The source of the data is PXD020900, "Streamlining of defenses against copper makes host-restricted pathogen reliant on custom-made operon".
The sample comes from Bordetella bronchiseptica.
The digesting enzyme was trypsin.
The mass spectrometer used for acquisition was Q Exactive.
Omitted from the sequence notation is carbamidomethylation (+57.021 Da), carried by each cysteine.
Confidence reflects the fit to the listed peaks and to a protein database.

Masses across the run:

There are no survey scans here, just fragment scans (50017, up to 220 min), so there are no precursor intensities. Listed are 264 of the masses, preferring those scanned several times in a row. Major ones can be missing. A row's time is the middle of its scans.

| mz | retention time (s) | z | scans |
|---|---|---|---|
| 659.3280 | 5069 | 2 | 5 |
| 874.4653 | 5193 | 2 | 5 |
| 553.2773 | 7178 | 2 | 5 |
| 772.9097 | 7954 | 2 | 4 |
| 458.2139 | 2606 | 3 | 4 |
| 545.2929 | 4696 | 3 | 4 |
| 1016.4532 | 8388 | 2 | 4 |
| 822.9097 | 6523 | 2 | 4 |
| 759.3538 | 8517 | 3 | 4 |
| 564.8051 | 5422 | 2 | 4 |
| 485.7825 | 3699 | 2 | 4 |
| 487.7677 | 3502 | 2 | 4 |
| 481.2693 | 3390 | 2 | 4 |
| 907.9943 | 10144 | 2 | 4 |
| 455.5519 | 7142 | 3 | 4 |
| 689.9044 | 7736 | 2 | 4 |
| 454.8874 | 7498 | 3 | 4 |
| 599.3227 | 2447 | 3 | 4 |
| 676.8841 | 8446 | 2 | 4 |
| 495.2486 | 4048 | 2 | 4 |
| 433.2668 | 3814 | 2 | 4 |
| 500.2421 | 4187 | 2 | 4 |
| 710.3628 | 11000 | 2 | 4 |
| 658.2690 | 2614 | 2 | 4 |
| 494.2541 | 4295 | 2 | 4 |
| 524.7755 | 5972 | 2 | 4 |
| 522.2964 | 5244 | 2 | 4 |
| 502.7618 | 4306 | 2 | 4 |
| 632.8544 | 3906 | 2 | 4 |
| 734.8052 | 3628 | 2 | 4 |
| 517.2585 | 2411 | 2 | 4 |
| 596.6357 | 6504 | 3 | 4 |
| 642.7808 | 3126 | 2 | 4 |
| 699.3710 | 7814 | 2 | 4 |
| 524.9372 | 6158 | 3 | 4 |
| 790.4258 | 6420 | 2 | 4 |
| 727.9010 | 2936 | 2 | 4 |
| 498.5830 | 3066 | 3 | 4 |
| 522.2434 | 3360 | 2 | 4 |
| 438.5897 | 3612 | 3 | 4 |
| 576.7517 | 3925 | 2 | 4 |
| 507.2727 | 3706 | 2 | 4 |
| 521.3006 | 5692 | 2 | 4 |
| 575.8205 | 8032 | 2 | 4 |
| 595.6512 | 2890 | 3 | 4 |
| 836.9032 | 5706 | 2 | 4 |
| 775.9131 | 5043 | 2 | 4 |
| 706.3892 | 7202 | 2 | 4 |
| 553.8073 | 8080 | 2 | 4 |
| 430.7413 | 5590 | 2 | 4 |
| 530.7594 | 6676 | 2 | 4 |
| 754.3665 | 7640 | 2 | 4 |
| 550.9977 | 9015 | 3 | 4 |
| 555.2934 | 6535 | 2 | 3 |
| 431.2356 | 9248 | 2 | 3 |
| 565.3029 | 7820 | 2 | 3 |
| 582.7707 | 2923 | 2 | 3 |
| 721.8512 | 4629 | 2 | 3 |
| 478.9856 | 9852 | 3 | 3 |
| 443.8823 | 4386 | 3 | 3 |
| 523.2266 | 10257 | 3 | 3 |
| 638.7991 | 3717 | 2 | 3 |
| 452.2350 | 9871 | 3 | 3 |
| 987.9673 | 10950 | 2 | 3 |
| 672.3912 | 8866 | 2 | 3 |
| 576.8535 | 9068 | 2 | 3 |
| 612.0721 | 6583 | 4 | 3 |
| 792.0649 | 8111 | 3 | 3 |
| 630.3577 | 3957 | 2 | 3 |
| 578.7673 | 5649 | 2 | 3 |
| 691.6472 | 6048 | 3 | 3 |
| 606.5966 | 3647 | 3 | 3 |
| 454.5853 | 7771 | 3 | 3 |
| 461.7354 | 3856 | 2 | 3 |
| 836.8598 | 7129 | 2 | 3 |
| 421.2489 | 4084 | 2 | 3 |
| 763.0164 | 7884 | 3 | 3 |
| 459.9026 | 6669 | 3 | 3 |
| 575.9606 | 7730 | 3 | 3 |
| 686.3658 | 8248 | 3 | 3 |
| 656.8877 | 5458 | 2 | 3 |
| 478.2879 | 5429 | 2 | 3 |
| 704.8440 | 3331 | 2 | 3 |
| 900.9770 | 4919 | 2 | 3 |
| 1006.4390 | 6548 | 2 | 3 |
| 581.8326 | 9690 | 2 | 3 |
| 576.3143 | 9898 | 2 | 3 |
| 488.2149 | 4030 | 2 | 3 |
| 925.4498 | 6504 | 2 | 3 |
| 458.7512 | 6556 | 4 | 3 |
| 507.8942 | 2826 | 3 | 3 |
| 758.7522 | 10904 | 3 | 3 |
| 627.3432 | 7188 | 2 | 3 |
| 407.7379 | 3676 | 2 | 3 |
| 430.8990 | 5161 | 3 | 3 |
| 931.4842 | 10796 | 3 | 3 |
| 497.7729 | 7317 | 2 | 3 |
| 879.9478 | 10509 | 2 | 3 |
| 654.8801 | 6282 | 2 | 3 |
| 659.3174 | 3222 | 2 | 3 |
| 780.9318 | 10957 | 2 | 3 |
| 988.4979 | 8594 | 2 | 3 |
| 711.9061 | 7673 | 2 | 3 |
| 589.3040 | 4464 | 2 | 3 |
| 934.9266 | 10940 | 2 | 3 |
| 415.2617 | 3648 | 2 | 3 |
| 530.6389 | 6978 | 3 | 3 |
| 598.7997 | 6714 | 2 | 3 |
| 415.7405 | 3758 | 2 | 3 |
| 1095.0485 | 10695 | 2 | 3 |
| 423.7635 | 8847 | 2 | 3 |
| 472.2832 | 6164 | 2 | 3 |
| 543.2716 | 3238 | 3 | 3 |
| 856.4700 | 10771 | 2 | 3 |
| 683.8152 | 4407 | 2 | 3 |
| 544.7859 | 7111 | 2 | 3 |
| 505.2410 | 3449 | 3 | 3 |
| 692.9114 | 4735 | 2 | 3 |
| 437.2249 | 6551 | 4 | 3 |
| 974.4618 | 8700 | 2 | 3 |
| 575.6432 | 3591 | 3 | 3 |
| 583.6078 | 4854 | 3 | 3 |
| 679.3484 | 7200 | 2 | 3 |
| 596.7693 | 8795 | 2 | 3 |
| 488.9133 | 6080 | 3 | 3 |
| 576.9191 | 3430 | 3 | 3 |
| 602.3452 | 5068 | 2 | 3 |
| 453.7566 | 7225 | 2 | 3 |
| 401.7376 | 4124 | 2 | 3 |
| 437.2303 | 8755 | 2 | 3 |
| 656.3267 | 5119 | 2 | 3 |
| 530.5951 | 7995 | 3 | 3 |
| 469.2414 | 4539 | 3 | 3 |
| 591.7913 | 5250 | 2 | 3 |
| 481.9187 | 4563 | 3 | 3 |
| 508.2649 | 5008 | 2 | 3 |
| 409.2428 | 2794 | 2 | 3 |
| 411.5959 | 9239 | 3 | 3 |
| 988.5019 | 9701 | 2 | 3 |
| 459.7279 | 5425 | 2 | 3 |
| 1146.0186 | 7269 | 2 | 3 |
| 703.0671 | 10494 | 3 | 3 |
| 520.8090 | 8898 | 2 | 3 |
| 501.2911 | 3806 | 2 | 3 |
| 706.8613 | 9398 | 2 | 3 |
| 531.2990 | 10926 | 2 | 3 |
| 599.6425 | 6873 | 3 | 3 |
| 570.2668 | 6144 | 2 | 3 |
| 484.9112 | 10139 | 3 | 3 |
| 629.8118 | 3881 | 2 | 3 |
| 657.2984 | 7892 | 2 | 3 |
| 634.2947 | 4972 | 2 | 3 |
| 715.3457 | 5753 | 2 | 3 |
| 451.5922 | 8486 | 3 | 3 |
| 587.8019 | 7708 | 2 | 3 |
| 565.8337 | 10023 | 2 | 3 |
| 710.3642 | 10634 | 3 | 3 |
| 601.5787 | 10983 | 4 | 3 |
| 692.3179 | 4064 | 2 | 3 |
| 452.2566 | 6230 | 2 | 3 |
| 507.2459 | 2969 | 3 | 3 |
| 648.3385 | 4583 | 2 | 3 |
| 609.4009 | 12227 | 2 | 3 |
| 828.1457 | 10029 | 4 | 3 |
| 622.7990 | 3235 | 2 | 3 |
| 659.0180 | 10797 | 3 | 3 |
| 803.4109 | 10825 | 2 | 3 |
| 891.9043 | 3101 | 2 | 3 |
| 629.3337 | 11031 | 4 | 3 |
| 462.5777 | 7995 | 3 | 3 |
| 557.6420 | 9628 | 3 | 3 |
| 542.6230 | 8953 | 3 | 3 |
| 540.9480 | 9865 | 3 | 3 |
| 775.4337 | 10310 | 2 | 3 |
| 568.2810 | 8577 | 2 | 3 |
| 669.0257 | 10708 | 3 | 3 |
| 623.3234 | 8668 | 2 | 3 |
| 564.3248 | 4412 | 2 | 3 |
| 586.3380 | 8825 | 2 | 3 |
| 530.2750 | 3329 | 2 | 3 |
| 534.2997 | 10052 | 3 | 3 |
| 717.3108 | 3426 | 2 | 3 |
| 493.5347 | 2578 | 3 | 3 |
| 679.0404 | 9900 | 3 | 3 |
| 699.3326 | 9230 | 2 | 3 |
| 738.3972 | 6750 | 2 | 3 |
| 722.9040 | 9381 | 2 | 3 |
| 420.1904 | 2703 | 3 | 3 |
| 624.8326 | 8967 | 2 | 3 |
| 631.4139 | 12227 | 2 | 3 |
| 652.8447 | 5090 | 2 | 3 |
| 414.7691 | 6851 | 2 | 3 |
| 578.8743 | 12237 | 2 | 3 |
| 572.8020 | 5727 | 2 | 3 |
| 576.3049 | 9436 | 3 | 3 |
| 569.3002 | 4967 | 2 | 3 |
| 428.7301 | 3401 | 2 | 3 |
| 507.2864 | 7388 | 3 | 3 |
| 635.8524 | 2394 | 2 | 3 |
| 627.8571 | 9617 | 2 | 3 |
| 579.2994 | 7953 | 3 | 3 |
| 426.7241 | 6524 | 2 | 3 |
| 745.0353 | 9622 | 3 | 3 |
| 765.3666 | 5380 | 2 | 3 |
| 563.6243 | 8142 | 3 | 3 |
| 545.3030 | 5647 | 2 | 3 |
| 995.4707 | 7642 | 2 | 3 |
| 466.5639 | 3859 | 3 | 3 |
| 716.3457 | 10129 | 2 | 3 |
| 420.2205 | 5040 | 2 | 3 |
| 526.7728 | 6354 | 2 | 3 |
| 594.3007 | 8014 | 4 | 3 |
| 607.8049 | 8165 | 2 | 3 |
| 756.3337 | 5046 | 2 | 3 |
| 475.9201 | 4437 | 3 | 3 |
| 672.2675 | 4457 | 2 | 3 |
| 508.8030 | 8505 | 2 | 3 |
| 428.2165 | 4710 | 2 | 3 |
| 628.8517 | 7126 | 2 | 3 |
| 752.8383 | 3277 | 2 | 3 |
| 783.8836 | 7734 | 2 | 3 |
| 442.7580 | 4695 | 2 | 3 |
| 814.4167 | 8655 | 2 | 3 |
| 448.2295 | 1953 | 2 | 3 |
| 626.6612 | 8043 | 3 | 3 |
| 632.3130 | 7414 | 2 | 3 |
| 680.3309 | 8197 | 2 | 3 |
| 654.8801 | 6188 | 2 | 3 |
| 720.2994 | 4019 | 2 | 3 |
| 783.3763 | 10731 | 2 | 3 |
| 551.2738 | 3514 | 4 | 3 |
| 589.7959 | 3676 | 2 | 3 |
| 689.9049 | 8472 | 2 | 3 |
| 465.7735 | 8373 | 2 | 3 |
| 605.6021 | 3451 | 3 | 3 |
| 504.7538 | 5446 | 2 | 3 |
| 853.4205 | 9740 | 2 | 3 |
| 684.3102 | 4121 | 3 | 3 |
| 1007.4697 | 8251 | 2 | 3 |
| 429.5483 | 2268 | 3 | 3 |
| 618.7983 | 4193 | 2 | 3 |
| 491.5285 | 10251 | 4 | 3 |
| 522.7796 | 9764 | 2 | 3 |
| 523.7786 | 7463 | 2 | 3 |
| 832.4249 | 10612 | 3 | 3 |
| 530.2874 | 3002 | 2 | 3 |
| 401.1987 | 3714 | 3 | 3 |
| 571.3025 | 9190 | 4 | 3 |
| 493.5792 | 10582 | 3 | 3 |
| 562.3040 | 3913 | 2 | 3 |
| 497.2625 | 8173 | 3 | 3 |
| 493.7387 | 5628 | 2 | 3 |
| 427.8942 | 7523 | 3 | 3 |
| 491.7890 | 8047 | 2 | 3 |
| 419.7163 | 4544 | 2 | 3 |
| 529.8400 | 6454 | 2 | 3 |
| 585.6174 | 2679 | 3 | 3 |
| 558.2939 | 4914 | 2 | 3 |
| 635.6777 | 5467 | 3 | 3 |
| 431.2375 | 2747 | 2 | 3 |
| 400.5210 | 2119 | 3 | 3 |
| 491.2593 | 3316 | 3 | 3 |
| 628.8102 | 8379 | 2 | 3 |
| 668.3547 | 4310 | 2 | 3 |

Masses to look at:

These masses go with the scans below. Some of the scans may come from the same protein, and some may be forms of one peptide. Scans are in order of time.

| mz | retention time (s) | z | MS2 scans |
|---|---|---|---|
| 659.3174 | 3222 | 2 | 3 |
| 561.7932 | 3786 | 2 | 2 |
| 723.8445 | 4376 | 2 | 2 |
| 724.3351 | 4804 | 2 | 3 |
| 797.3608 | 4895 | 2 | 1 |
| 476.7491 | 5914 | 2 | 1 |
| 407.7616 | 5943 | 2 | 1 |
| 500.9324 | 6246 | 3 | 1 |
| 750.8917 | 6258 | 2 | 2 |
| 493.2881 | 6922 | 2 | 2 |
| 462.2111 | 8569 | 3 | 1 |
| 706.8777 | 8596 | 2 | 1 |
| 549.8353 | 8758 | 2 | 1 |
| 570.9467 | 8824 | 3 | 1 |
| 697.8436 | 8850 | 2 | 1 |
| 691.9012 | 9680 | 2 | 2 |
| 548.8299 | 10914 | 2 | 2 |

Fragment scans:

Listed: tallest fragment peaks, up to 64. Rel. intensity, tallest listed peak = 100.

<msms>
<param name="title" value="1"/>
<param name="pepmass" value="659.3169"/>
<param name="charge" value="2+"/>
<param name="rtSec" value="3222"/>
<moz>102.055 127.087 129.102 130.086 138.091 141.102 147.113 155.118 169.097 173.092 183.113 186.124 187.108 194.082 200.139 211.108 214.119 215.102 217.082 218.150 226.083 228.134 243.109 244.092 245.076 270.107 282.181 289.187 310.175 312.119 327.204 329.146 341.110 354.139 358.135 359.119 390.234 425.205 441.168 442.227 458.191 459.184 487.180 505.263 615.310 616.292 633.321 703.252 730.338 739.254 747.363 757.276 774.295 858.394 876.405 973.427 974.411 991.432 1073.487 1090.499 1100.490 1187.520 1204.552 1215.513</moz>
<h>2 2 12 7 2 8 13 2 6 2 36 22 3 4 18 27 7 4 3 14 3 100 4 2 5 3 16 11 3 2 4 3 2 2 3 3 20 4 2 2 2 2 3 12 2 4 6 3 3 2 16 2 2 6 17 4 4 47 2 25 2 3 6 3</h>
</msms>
Interpretation: LNVDENQDTAAK
Match confidence: 99%
Other candidates: none
Protein: Thioredoxin (trxA, A0ABR4RC11)
Ion assignments:
- 228.134: b2
- 991.432: y9
- 211.108: b2-17
- 1090.499: y10
- 186.124: internal NV-28
- 390.234: y4
- 200.139: a2
- 876.405: y8
- 747.363: y7
- 218.150: y2
- 147.113: y1
- 505.263: y5
- 129.102: y1-18
- 289.187: y3
- 130.086: y1-17
- 214.119: internal NV
- 633.321: y6
- 858.394: y8-18
- 1204.552: y11
- 245.076: internal DE
- 327.204: b3
- 215.102: internal VD
- 974.411: y9-17
- 616.292: y6-17
- 425.205: b4-17
- 973.427: y9-18
- 243.109: internal NQ
- 310.175: b3-17
- 187.108: internal VD-28
- 329.146: internal NVD
- 217.082: internal DT
- 1187.520: y11-17
- 487.180: internal DENQ
- 359.119: internal DEN
- 730.338: y7-17
- 226.083: internal EN-18
- 358.135: internal NQD
- 615.310: y6-18
- 1100.490: b10
- 458.191: internal NVDE
- 244.092: internal EN
- 459.184: internal NQDT
- 102.055: immonium E
- 341.110: internal DEN-18
- 173.092: internal TA
- 442.227: b4

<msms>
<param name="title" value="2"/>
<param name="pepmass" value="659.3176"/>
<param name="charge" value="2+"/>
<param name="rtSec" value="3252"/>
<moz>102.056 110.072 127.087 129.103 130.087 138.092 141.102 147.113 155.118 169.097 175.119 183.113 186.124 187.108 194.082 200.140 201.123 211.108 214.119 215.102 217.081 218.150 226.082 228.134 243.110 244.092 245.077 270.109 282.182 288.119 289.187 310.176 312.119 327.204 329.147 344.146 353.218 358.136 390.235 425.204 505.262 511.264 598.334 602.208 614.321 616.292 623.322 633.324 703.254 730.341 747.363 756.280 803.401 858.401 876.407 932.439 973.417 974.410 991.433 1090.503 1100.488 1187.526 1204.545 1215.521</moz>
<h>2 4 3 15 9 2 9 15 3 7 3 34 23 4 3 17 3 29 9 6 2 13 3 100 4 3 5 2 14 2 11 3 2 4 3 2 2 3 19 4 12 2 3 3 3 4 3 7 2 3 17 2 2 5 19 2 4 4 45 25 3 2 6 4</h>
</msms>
Same precursor as scan 1. Shared peaks include that scan's y4, y5, y6, y7, y8, y9, y10 and y11.
Interpretation: LNVDENQDTAAK
Match confidence: 99%
Other candidates: none
Protein: Thioredoxin (trxA, A0ABR4RC11)
Ion assignments:
- 228.134: b2
- 991.433: y9
- 211.108: b2-17
- 1090.503: y10
- 186.124: internal NV-28
- 390.235: y4
- 876.407: y8
- 747.363: y7
- 200.140: a2
- 129.103: y1-18
- 147.113: y1
- 218.150: y2
- 505.262: y5
- 289.187: y3
- 214.119: internal NV
- 130.087: y1-17
- 633.324: y6
- 215.102: internal VD
- 1204.545: y11
- 245.077: internal DE
- 858.401: y8-18
- 974.410: y9-17
- 327.204: b3
- 243.110: internal NQ
- 425.204: b4-17
- 973.417: y9-18
- 616.292: y6-17
- 187.108: internal VD-28
- 329.147: internal NVD
- 310.176: b3-17
- 226.082: internal EN-18
- 1100.488: b10
- 244.092: internal EN
- 730.341: y7-17
- 358.136: internal NQD
- 201.123: y2-17
- 270.109: internal DTA-18
- 288.119: internal DTA
- 1187.526: y11-17
- 217.081: internal DT
- 102.056: immonium E
- 344.146: internal VDE

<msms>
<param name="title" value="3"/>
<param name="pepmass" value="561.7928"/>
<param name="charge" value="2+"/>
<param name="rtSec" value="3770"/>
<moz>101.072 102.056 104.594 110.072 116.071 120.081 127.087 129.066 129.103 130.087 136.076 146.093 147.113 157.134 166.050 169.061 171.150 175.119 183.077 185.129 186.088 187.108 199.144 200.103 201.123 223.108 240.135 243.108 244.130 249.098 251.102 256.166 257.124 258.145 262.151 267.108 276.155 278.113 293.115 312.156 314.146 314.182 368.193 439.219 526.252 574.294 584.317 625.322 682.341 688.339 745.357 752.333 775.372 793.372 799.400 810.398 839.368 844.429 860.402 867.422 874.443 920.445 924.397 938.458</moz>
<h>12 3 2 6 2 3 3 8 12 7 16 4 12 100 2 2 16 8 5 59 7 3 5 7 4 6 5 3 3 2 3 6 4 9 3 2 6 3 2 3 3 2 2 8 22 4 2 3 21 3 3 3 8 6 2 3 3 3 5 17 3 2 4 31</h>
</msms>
Interpretation: ALAGQGVSYEK
Match confidence: 99%
Other candidates: none
Protein: VI polysaccharide biosynthesis protein VipB/tviC (vipB_2, A0ABR4RJ59)
Ion assignments:
- 157.134: a2
- 185.129: b2
- 938.458: y9
- 526.252: y4
- 682.341: y6
- 867.422: y8
- 136.076: immonium Y
- 129.103: y1-18
- 101.072: immonium Q
- 147.113: y1
- 258.145: y2-18
- 439.219: y3
- 129.066: internal AG
- 186.088: internal GQ
- 130.087: y1-17
- 276.155: y2
- 223.108: internal SY-28
- 256.166: b3
- 793.372: y7-17
- 257.124: internal AGQ
- 102.056: immonium E
- 810.398: y7
- 243.108: internal GQG
- 251.102: internal SY
- 244.130: internal GVS
- 314.146: internal AGQG
- 625.322: y5
- 187.108: internal VS
- 920.445: y9-18
- 293.115: internal YE

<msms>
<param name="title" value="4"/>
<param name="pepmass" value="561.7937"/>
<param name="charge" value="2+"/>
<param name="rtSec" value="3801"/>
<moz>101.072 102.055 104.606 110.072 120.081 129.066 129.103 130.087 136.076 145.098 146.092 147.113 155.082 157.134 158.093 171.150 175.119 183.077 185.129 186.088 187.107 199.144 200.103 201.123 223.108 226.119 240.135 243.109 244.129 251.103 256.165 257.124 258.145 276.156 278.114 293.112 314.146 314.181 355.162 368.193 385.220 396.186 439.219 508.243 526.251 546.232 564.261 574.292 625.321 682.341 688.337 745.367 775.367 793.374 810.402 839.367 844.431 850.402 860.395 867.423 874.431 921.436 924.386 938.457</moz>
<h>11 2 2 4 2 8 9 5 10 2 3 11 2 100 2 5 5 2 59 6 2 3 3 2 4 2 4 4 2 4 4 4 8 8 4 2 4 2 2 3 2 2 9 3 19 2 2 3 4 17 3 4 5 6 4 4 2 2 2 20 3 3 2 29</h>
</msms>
Same precursor as scan 3. The peaks in common include scan 3's y2, y3, y4, y5, y6, y7, y8 and y9.
Interpretation: ALAGQGVSYEK
Match confidence: 99%
Other candidates: none
Protein: VI polysaccharide biosynthesis protein VipB/tviC (vipB_2, A0ABR4RJ59)
Ion assignments:
- 157.134: a2
- 185.129: b2
- 938.457: y9
- 867.423: y8
- 526.251: y4
- 682.341: y6
- 101.072: immonium Q
- 147.113: y1
- 136.076: immonium Y
- 439.219: y3
- 129.103: y1-18
- 129.066: internal AG
- 276.156: y2
- 258.145: y2-18
- 793.374: y7-17
- 186.088: internal GQ
- 130.087: y1-17
- 251.103: internal SY
- 314.146: internal AGQG
- 243.109: internal GQG
- 223.108: internal SY-28
- 810.402: y7
- 625.321: y5
- 257.124: internal AGQ
- 256.165: b3
- 921.436: y9-17
- 508.243: y4-18
- 244.129: internal GVS
- 850.402: y8-17
- 158.093: internal GQ-28
- 102.055: immonium E
- 187.107: internal VS
- 293.112: internal YE
- 226.119: internal GVS-18

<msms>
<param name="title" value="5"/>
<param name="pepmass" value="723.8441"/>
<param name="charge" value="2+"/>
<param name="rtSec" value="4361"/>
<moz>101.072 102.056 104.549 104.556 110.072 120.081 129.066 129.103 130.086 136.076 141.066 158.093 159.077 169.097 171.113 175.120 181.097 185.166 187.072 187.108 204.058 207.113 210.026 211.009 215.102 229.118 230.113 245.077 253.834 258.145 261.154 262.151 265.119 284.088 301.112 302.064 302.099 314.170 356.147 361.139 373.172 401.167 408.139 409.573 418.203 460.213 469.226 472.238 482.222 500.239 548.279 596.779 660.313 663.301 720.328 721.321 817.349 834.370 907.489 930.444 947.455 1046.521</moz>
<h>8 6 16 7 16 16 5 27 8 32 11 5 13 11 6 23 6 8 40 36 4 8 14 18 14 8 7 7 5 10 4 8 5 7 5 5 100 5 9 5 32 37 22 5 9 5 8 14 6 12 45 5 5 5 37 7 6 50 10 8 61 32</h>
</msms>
Interpretation: GEDVVINGDGQTSR
Match confidence: 99%
Other candidates: none
Protein: VI polysaccharide biosynthesis protein VipB/tviC (vipB_2, A0ABR4RJ59)
Ion assignments:
- 302.099: b3
- 947.455: y9
- 834.370: y8
- 548.279: y5
- 187.072: b2
- 401.167: b4
- 720.328: y7
- 187.108: internal DV-28
- 373.172: a4
- 1046.521: y10
- 175.120: y1
- 215.102: internal DV
- 472.238: a5
- 159.077: a2
- 500.239: b5
- 101.072: immonium Q
- 262.151: y2
- 245.077: internal ED
- 284.088: b3-18
- 230.113: internal QT
- 102.056: immonium E
- 817.349: y8-17
- 482.222: b5-18
- 314.170: internal DVV
- 158.093: y1-17
- 663.301: y6
- 301.112: internal DGQ

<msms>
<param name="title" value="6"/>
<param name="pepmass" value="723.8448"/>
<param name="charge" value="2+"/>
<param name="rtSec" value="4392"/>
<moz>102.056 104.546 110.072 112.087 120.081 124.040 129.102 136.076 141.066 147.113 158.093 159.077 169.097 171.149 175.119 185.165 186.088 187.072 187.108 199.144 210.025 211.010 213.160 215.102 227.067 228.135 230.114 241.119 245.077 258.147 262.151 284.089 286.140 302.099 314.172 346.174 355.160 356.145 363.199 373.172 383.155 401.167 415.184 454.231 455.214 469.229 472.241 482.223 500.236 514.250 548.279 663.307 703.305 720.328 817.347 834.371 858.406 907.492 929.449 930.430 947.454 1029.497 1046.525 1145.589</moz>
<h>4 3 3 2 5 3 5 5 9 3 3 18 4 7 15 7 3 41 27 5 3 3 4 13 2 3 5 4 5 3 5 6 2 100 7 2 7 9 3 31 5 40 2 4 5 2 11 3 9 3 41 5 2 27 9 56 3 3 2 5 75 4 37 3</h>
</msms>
Same precursor as scan 5. Shared peaks include scan 5's y1, y2, y5, y6, y7, y8, y9 and y10.
Interpretation: GEDVVINGDGQTSR
Match confidence: 99%
Other candidates: none
Protein: VI polysaccharide biosynthesis protein VipB/tviC (vipB_2, A0ABR4RJ59)
Ion assignments:
- 302.099: b3
- 947.454: y9
- 834.371: y8
- 187.072: b2
- 548.279: y5
- 401.167: b4
- 1046.525: y10
- 373.172: a4
- 720.328: y7
- 187.108: internal DV-28
- 159.077: a2
- 175.119: y1
- 215.102: internal DV
- 472.241: a5
- 500.236: b5
- 817.347: y8-17
- 185.165: internal VI-28
- 171.149: internal VV-28
- 314.172: internal DVV
- 284.089: b3-18
- 383.155: b4-18
- 199.144: internal VV
- 230.114: internal QT
- 245.077: internal ED
- 262.151: y2
- 663.307: y6
- 930.430: y9-17
- 1029.497: y10-17
- 102.056: immonium E
- 213.160: internal VI
- 482.223: b5-18
- 363.199: y3
- 158.093: y1-17
- 1145.589: y11
- 228.135: internal IN
- 186.088: internal GQ
- 346.174: y3-17
- 703.305: y7-17
- 112.087: immonium R-17
- 929.449: y9-18
- 227.067: internal ED-18

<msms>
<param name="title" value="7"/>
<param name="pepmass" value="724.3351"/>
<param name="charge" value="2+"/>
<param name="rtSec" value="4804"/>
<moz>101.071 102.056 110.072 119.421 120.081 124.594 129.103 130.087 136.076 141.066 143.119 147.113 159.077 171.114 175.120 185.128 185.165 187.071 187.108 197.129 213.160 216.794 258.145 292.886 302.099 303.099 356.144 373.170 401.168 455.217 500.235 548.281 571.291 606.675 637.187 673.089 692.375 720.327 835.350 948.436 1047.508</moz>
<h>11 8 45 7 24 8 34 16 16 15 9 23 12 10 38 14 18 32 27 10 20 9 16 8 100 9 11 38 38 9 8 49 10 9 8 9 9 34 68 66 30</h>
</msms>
Compared with scan 6, this peptide measures about 0.98 Da heavier. The peaks in common include scan 6's b2, b3, b4, b5, y1, y5 and y7. Moved by the same mass: that scan's y8 to 835.350, y9 to 948.436, y10 to 1047.508.
Interpretation: GEDVVIN[Deamidated]GDGQTSR
Match confidence: 99%
Other candidates: none
Protein: VI polysaccharide biosynthesis protein VipB/tviC (vipB_2, A0ABR4RJ59)
Ion assignments:
- 302.099: b3
- 835.350: y8
- 948.436: y9
- 548.281: y5
- 175.120: y1
- 401.168: b4
- 373.170: a4
- 720.327: y7
- 187.071: b2
- 1047.508: y10
- 213.160: internal VI
- 185.165: internal VI-28
- 159.077: a2
- 101.071: immonium Q
- 102.056: immonium E
- 500.235: b5

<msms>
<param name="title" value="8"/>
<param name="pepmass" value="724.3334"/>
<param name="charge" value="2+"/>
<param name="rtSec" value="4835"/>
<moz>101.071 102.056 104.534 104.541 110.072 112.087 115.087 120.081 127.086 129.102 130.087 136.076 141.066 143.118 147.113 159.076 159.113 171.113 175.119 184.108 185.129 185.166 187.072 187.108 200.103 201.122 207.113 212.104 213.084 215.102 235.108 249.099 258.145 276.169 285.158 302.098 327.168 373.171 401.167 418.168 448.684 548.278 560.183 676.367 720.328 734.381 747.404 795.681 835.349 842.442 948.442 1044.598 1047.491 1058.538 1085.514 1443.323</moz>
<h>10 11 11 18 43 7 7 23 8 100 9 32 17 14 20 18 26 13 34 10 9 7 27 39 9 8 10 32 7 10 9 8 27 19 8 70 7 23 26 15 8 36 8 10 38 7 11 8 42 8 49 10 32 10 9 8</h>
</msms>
The same precursor as scan 7. The peaks in common include scan 7's b2, b3, b4, y1, y5, y7, y8 and y9.
Interpretation: GEDVVIN[Deamidated]GDGQTSR
Match confidence: 99%
Other candidates: none
Protein: VI polysaccharide biosynthesis protein VipB/tviC (vipB_2, A0ABR4RJ59)
Ion assignments:
- 302.098: b3
- 948.442: y9
- 835.349: y8
- 720.328: y7
- 548.278: y5
- 175.119: y1
- 187.072: b2
- 401.167: b4
- 373.171: a4
- 159.076: a2
- 102.056: immonium E
- 101.071: immonium Q
- 112.087: immonium R-17

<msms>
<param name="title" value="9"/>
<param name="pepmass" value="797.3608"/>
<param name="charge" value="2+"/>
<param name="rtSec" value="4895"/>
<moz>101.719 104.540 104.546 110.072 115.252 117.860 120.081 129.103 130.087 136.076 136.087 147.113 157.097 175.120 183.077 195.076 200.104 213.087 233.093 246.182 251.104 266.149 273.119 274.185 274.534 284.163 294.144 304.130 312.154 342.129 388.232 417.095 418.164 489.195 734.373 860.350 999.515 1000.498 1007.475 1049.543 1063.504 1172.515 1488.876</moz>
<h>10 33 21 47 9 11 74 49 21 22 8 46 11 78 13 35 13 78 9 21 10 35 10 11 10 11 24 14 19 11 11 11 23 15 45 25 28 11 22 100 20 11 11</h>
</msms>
Interpretation: YSAQHSADPDEFVK
Match confidence: 90%
Other candidates: none
Protein: Spermidine/putrescine import ATP-binding protein PotA (potA, A0ABR4RII3)
Ion assignments:
- 120.081: immonium F
- 129.103: y1-18
- 110.072: immonium H
- 147.113: y1
- 734.373: y6
- 860.350: b8
- 294.144: a3
- 136.076: immonium Y
- 1007.475: y9
- 246.182: y2
- 130.087: y1-17
- 304.130: b3-18
- 342.129: internal PDE
- 251.104: b2
- 233.093: b2-18

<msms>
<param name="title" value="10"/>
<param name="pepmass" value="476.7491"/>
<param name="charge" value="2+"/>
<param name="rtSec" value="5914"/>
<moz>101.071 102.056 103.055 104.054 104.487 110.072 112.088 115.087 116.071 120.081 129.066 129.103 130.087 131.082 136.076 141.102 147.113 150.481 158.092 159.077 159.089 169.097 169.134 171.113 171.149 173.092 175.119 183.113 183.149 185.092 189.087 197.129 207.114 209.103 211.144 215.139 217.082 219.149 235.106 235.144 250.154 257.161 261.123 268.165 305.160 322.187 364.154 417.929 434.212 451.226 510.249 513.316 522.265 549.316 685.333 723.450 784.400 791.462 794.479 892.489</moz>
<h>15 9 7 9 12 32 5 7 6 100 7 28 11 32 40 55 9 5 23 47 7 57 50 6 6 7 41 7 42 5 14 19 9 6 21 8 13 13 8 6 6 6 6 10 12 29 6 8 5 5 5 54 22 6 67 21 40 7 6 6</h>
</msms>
Interpretation: APVYAEFR
Match confidence: 99%
Other candidates: none
Protein: VI polysaccharide biosynthesis protein VipB/tviC (vipB_2, A0ABR4RJ59)
Ion assignments:
- 120.081: immonium F
- 685.333: y5
- 169.097: b2
- 141.102: a2
- 169.134: internal PV-28
- 175.119: y1
- 136.076: immonium Y
- 784.400: y6
- 322.187: y2
- 158.092: y1-17
- 522.265: y4
- 197.129: internal PV
- 305.160: y2-17
- 268.165: b3
- 207.114: internal YA-28
- 102.056: immonium E
- 235.106: internal YA
- 250.154: b3-18
- 451.226: y3
- 112.088: immonium R-17

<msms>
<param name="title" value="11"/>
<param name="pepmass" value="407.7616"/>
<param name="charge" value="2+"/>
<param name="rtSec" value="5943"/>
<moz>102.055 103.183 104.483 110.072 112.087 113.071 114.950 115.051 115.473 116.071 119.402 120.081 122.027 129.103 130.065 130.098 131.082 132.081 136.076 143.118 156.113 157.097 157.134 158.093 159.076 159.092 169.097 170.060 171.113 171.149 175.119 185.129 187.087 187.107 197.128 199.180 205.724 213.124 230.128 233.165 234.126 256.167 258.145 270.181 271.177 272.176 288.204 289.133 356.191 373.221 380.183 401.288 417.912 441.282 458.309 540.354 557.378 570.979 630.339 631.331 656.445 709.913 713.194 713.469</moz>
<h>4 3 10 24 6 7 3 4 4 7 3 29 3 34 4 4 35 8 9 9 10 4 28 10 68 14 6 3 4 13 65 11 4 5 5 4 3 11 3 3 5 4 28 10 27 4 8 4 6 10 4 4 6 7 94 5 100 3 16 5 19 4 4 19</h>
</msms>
Interpretation: TGVVGIIR
Match confidence: 99%
Other candidates: none
Protein: Amidohydrolase (L490_3992, A0ABR4RAA1)
Ion assignments:
- 557.378: y5
- 458.309: y4
- 159.076: b2
- 175.119: y1
- 131.082: a2
- 129.103: internal GV-28
- 258.145: b3
- 271.177: y2-17
- 713.469: y7
- 656.445: y6
- 158.093: y1-17
- 270.181: internal VGI
- 143.118: internal GI-28
- 288.204: y2
- 441.282: y4-17
- 112.087: immonium R-17
- 540.354: y5-17
- 401.288: y3
- 157.097: internal GV
- 256.167: internal GVV
- 171.113: internal GI

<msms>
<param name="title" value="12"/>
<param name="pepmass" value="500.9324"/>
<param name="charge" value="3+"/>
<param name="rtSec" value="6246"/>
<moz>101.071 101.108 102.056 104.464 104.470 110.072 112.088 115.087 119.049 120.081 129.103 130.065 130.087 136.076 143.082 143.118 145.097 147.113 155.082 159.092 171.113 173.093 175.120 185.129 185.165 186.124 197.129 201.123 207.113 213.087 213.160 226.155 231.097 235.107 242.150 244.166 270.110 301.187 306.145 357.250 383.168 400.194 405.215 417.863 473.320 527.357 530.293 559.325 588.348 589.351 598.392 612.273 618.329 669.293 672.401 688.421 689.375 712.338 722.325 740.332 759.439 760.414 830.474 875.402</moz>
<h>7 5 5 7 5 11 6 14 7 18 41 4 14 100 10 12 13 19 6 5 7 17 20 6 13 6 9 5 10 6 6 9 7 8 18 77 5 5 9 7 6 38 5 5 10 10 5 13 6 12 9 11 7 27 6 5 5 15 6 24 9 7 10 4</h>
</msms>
Interpretation: RQDPDGAYAAVIPK
Match confidence: 99%
Other candidates: none
Protein: VI polysaccharide biosynthesis protein VipB/tviC (vipB_2, A0ABR4RJ59)
Ion assignments:
- 136.076: immonium Y
- 244.166: y2
- 129.103: y1-18
- 400.194: b3
- 669.293: b6
- 740.332: b7
- 147.113: y1
- 242.150: internal AAV
- 712.338: a7
- 130.087: y1-17
- 115.087: internal AA-28
- 185.165: internal VI-28
- 143.118: internal AV-28
- 612.273: b5
- 207.113: internal AY-28
- 143.082: internal AA
- 527.357: y5
- 226.155: y2-18
- 598.392: y6
- 306.145: internal AYA
- 235.107: internal AY
- 357.250: y3
- 101.071: immonium Q
- 171.113: internal AV
- 213.160: internal VI
- 213.087: internal DP
- 112.088: immonium R-17
- 722.325: b7-18
- 383.168: b3-17
- 101.108: immonium K
- 405.215: internal YAAV
- 270.110: internal PDG

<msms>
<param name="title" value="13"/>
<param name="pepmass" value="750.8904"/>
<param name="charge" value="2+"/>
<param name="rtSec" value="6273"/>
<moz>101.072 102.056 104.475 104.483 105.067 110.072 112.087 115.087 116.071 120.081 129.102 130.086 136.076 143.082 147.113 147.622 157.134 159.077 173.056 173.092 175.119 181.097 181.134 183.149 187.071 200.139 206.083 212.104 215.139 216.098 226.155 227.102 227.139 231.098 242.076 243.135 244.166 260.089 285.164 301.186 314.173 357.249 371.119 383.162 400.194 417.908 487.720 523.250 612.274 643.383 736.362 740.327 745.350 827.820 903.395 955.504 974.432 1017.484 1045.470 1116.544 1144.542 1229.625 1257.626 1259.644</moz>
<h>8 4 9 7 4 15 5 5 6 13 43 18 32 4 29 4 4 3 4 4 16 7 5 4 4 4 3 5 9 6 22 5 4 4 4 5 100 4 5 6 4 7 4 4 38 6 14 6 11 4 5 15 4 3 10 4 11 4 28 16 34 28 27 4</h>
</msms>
The same neutral mass as scan 12, at another charge and at about the same time. Shared peaks include that scan's b3, b5, b7, y1, y2 and y3.
Interpretation: RQDPDGAYAAVIPK
Match confidence: 99%
Other candidates: none
Protein: VI polysaccharide biosynthesis protein VipB/tviC (vipB_2, A0ABR4RJ59)
Ion assignments:
- 244.166: y2
- 129.102: y1-18
- 400.194: b3
- 1144.542: b11
- 136.076: immonium Y
- 147.113: y1
- 1045.470: b10
- 1229.625: a12
- 1257.626: b12
- 226.155: y2-18
- 130.086: y1-17
- 1116.544: a11
- 740.327: b7
- 487.720: b9^2
- 612.274: b5
- 974.432: b9
- 903.395: b8
- 101.072: immonium Q
- 357.249: y3
- 115.087: internal AA-28
- 112.087: immonium R-17
- 285.164: b2
- 143.082: internal AA
- 173.056: internal DG
- 227.139: y2-17

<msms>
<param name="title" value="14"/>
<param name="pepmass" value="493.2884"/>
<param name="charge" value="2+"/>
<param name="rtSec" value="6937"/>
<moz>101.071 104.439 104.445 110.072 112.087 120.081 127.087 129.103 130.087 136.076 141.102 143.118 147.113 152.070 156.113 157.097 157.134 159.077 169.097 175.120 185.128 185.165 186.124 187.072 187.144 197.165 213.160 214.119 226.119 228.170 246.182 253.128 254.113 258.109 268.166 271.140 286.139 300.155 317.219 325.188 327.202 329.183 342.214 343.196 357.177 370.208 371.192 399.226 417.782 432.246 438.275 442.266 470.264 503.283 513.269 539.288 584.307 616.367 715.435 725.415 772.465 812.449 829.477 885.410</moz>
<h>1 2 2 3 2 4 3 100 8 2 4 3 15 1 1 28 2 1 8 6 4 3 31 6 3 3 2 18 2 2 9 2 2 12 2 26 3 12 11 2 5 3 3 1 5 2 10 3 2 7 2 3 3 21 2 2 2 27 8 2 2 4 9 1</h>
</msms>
Interpretation: APGILTADVK as its M+1 isotope
Match confidence: 45%
Other candidates: none
Ion assignments:
- 129.103: y1-18
- 147.113: y1
- 246.182: y2
- 169.097: b2
- 130.087: y1-17
- 432.246: y4
- 141.102: a2
- 226.119: b3
- 228.170: y2-18
- 343.196: y3-18

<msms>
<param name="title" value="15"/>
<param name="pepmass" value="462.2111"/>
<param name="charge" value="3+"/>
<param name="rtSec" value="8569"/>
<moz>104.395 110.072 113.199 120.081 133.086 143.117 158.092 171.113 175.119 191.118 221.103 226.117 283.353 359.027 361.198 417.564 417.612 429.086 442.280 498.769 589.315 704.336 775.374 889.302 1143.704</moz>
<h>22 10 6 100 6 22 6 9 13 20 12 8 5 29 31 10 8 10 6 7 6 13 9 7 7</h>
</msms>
Interpretation: unassigned

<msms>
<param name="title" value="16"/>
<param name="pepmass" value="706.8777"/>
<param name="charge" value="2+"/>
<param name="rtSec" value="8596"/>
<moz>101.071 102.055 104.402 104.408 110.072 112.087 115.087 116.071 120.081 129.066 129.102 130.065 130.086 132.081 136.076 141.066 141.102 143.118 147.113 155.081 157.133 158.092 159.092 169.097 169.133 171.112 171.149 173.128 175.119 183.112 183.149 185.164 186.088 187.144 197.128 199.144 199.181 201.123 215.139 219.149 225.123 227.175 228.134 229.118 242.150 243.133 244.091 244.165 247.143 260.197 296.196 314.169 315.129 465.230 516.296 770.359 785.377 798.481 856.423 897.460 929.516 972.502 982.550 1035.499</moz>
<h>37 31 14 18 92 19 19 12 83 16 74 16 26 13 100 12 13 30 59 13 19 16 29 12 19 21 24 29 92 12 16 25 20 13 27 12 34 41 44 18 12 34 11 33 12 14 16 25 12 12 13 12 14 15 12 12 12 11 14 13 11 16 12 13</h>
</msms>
Interpretation: no peptide assigned

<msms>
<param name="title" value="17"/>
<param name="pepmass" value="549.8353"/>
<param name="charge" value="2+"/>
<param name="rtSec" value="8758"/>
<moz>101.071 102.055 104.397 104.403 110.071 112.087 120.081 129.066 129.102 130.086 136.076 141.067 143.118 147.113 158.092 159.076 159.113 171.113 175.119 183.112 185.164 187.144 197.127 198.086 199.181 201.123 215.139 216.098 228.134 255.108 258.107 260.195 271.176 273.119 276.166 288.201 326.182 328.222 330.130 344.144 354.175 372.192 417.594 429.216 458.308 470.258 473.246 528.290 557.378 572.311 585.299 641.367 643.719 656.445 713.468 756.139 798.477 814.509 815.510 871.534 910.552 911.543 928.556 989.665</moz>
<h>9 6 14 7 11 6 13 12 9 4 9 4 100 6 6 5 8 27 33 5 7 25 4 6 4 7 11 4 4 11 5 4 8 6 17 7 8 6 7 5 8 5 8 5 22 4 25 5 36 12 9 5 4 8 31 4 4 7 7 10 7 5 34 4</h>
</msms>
Relative to scan 11, this peptide measures about 284.15 Da heavier. Recurring here: that scan's y1, y2, y4, y5, y6 and y7.
Interpretation: GLGGTGVVGIIR
Match confidence: 99%
Other candidates: none
Protein: Amidohydrolase (L490_3992, A0ABR4RAA1)
Ion assignments:
- 143.118: a2
- 557.378: y5
- 928.556: y10
- 175.119: y1
- 713.468: y7
- 171.113: b2
- 458.308: y4
- 871.534: y9
- 656.445: y6
- 271.176: y2-17
- 910.552: y10-18
- 288.201: y2
- 814.509: y8
- 158.092: y1-17
- 112.087: immonium R-17
- 273.119: internal GGTG
- 198.086: internal GGT-18
- 159.076: internal GT
- 641.367: b8
- 228.134: b3
- 216.098: internal GGT
- 141.067: internal GT-18

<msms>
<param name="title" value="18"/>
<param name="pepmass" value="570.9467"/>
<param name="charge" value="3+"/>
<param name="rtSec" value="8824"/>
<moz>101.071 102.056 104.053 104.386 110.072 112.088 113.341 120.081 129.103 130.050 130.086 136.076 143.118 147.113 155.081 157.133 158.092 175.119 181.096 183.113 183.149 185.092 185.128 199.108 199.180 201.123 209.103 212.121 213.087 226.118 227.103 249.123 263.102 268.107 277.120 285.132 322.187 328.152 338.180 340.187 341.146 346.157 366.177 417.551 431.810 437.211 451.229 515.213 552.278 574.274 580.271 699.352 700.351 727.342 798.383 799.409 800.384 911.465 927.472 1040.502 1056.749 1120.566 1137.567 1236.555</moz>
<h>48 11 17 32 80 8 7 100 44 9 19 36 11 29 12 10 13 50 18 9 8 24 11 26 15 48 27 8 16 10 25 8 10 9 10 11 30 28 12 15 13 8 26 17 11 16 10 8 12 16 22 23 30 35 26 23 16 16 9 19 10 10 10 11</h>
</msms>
Interpretation: DIHAHPELAFEEFR
Match confidence: 99%
Other candidates: none
Protein: Amidohydrolase (L490_3992, A0ABR4RAA1)
Ion assignments:
- 120.081: immonium F
- 110.072: immonium H
- 175.119: y1
- 201.123: a2
- 727.342: y5
- 322.187: y2
- 209.103: internal HA
- 199.108: internal PE-28
- 366.177: b3
- 798.383: y6
- 227.103: internal PE
- 580.271: y4
- 1040.502: y8
- 574.274: b5
- 911.465: y7
- 437.211: b4
- 340.187: internal PEL
- 158.092: y1-17
- 338.180: a3
- 102.056: immonium E
- 185.128: internal LA
- 451.229: y3
- 1137.567: y9
- 226.118: y3^2
- 277.120: internal FE
- 157.133: internal LA-28
- 249.123: internal FE-28
- 112.088: immonium R-17

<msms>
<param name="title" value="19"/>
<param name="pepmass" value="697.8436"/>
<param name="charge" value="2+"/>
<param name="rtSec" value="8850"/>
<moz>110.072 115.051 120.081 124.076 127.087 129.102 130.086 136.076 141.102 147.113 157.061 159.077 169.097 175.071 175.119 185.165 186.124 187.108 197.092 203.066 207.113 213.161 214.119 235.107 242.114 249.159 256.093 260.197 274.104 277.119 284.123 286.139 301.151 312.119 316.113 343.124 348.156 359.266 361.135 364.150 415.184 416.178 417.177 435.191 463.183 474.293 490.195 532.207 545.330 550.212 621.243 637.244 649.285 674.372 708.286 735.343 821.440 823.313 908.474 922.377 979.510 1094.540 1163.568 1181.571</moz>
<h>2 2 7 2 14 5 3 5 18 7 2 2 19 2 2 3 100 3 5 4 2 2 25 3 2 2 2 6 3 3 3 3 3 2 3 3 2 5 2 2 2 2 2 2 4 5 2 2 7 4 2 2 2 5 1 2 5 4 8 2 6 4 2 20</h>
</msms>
Interpretation: NVSDASFEADVLK
Match confidence: 99%
Other candidates: none
Protein: Thioredoxin (trxA, A0ABR4RC11)
Ion assignments:
- 186.124: a2
- 214.119: b2
- 1181.571: y11
- 169.097: internal VS-18
- 908.474: y8
- 147.113: y1
- 545.330: y5
- 120.081: immonium F
- 260.197: y2
- 979.510: y9
- 821.440: y7
- 474.293: y4
- 129.102: y1-18
- 359.266: y3
- 674.372: y6
- 197.092: b2-17
- 1094.540: y10
- 203.066: internal SD
- 463.183: internal FEAD
- 284.123: b3-17
- 274.104: internal SDA
- 277.119: internal FE
- 185.165: internal VL-28
- 316.113: internal EAD
- 286.139: internal ADV
- 301.151: b3
- 235.107: internal SF
- 130.086: y1-17
- 187.108: internal VS
- 435.191: internal ASFE
- 364.150: internal SFE
- 213.161: internal VL
- 361.135: internal SDAS
- 1163.568: y11-18
- 159.077: internal AS
- 256.093: internal SDA-18
- 175.071: internal SD-28
- 415.184: internal EADV
- 348.156: internal FEA
- 416.178: b4
- 207.113: internal SF-28

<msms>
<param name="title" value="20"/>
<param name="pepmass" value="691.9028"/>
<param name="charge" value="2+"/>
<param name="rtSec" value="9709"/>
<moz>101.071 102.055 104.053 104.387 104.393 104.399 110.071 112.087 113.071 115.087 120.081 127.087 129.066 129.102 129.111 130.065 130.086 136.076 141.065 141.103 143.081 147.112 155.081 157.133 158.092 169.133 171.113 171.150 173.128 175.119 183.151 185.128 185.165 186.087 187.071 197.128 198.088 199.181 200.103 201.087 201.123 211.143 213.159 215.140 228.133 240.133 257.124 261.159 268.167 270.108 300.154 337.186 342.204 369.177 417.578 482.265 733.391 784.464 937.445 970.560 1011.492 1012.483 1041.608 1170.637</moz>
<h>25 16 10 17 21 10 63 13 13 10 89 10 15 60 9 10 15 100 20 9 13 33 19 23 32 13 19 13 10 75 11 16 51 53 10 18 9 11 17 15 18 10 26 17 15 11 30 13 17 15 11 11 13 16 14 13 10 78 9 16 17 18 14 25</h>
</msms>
Interpretation: IVEASVPSLQLAR
Match confidence: 90%
Other candidates: none
Protein: Spermidine/putrescine import ATP-binding protein PotA (potA, A0ABR4RII3)
Ion assignments:
- 784.464: y7
- 175.119: y1
- 185.165: a2
- 158.092: y1-17
- 213.159: b2
- 101.071: immonium Q
- 1170.637: y11
- 102.055: immonium E
- 970.560: y9
- 1041.608: y10
- 342.204: b3
- 112.087: immonium R-17
- 482.265: b5-18
- 300.154: internal VEA

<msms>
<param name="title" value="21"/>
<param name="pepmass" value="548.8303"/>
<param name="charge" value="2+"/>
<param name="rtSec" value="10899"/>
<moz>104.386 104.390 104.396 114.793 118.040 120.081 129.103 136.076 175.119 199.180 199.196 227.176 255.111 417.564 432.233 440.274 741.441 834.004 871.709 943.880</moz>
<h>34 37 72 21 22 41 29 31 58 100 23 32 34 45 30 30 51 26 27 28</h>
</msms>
Interpretation: LIEPIVAWR
Match confidence: 98%
Other candidates: none
Protein: Amidohydrolase (L490_3992, A0ABR4RAA1)
Ion assignments:
- 199.180: a2
- 175.119: y1
- 741.441: y6
- 227.176: b2
- 432.233: y3

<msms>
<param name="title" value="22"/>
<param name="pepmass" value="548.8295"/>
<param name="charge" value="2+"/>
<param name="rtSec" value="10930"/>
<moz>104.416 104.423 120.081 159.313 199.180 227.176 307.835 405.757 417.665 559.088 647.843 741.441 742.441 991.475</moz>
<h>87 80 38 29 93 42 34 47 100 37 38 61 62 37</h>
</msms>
Interpretation: LIEPIVAWR
Match confidence: 90%
Other candidates: none
Protein: Amidohydrolase (L490_3992, A0ABR4RAA1)
Ion assignments:
- 199.180: a2
- 741.441: y6
- 227.176: b2

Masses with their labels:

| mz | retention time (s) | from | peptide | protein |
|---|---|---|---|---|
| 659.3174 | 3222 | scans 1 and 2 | LNVDENQDTAAK | trxA |
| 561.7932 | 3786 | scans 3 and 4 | ALAGQGVSYEK | VI polysaccharide biosynthesis protein VipB/tviC (A0ABR4RJ59) |
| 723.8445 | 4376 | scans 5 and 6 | GEDVVINGDGQTSR | VI polysaccharide biosynthesis protein VipB/tviC (A0ABR4RJ59) |
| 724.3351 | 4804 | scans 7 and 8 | GEDVVIN[Deamidated]GDGQTSR | VI polysaccharide biosynthesis protein VipB/tviC (A0ABR4RJ59) |
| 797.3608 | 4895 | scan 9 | YSAQHSADPDEFVK | potA |
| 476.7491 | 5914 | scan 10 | APVYAEFR | VI polysaccharide biosynthesis protein VipB/tviC (A0ABR4RJ59) |
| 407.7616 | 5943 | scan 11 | TGVVGIIR | Amidohydrolase (A0ABR4RAA1) |
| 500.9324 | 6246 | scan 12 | RQDPDGAYAAVIPK | VI polysaccharide biosynthesis protein VipB/tviC (A0ABR4RJ59) |
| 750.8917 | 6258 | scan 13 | RQDPDGAYAAVIPK | VI polysaccharide biosynthesis protein VipB/tviC (A0ABR4RJ59) |
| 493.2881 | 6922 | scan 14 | APGILTADVK as its M+1 isotope (only a guess) | - |
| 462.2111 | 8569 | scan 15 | unassigned | - |
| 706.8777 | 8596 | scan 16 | unassigned | - |
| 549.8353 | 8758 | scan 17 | GLGGTGVVGIIR | Amidohydrolase (A0ABR4RAA1) |
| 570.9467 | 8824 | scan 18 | DIHAHPELAFEEFR | Amidohydrolase (A0ABR4RAA1) |
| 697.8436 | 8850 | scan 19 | NVSDASFEADVLK | trxA |
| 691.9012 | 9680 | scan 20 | IVEASVPSLQLAR | potA |
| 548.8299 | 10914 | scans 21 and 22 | LIEPIVAWR | Amidohydrolase (A0ABR4RAA1) |

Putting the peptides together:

- Scans 1, 2 and 19: 2 peptides of Thioredoxin (trxA, A0ABR4RC11). These scans cover residues 7-19 and 59-70 of its 108 residues.
- Scans 3, 4, 5, 6, 7, 8, 10, 12 and 13: 4 peptides of VI polysaccharide biosynthesis protein VipB/tviC (vipB_2, A0ABR4RJ59). These scans cover residues 200-213, 221-234 and 281-299 of its 341 residues.
- Scans 9 and 20: 2 peptides of Spermidine/putrescine import ATP-binding protein PotA (potA, A0ABR4RII3). These scans cover residues 6-19 and 339-351 of its 375 residues.
- Scans 11, 17, 18, 21 and 22: 4 peptides of Amidohydrolase (L490_3992, A0ABR4RAA1). These scans cover residues 3-11, 20-33 and 52-63 of its 398 residues.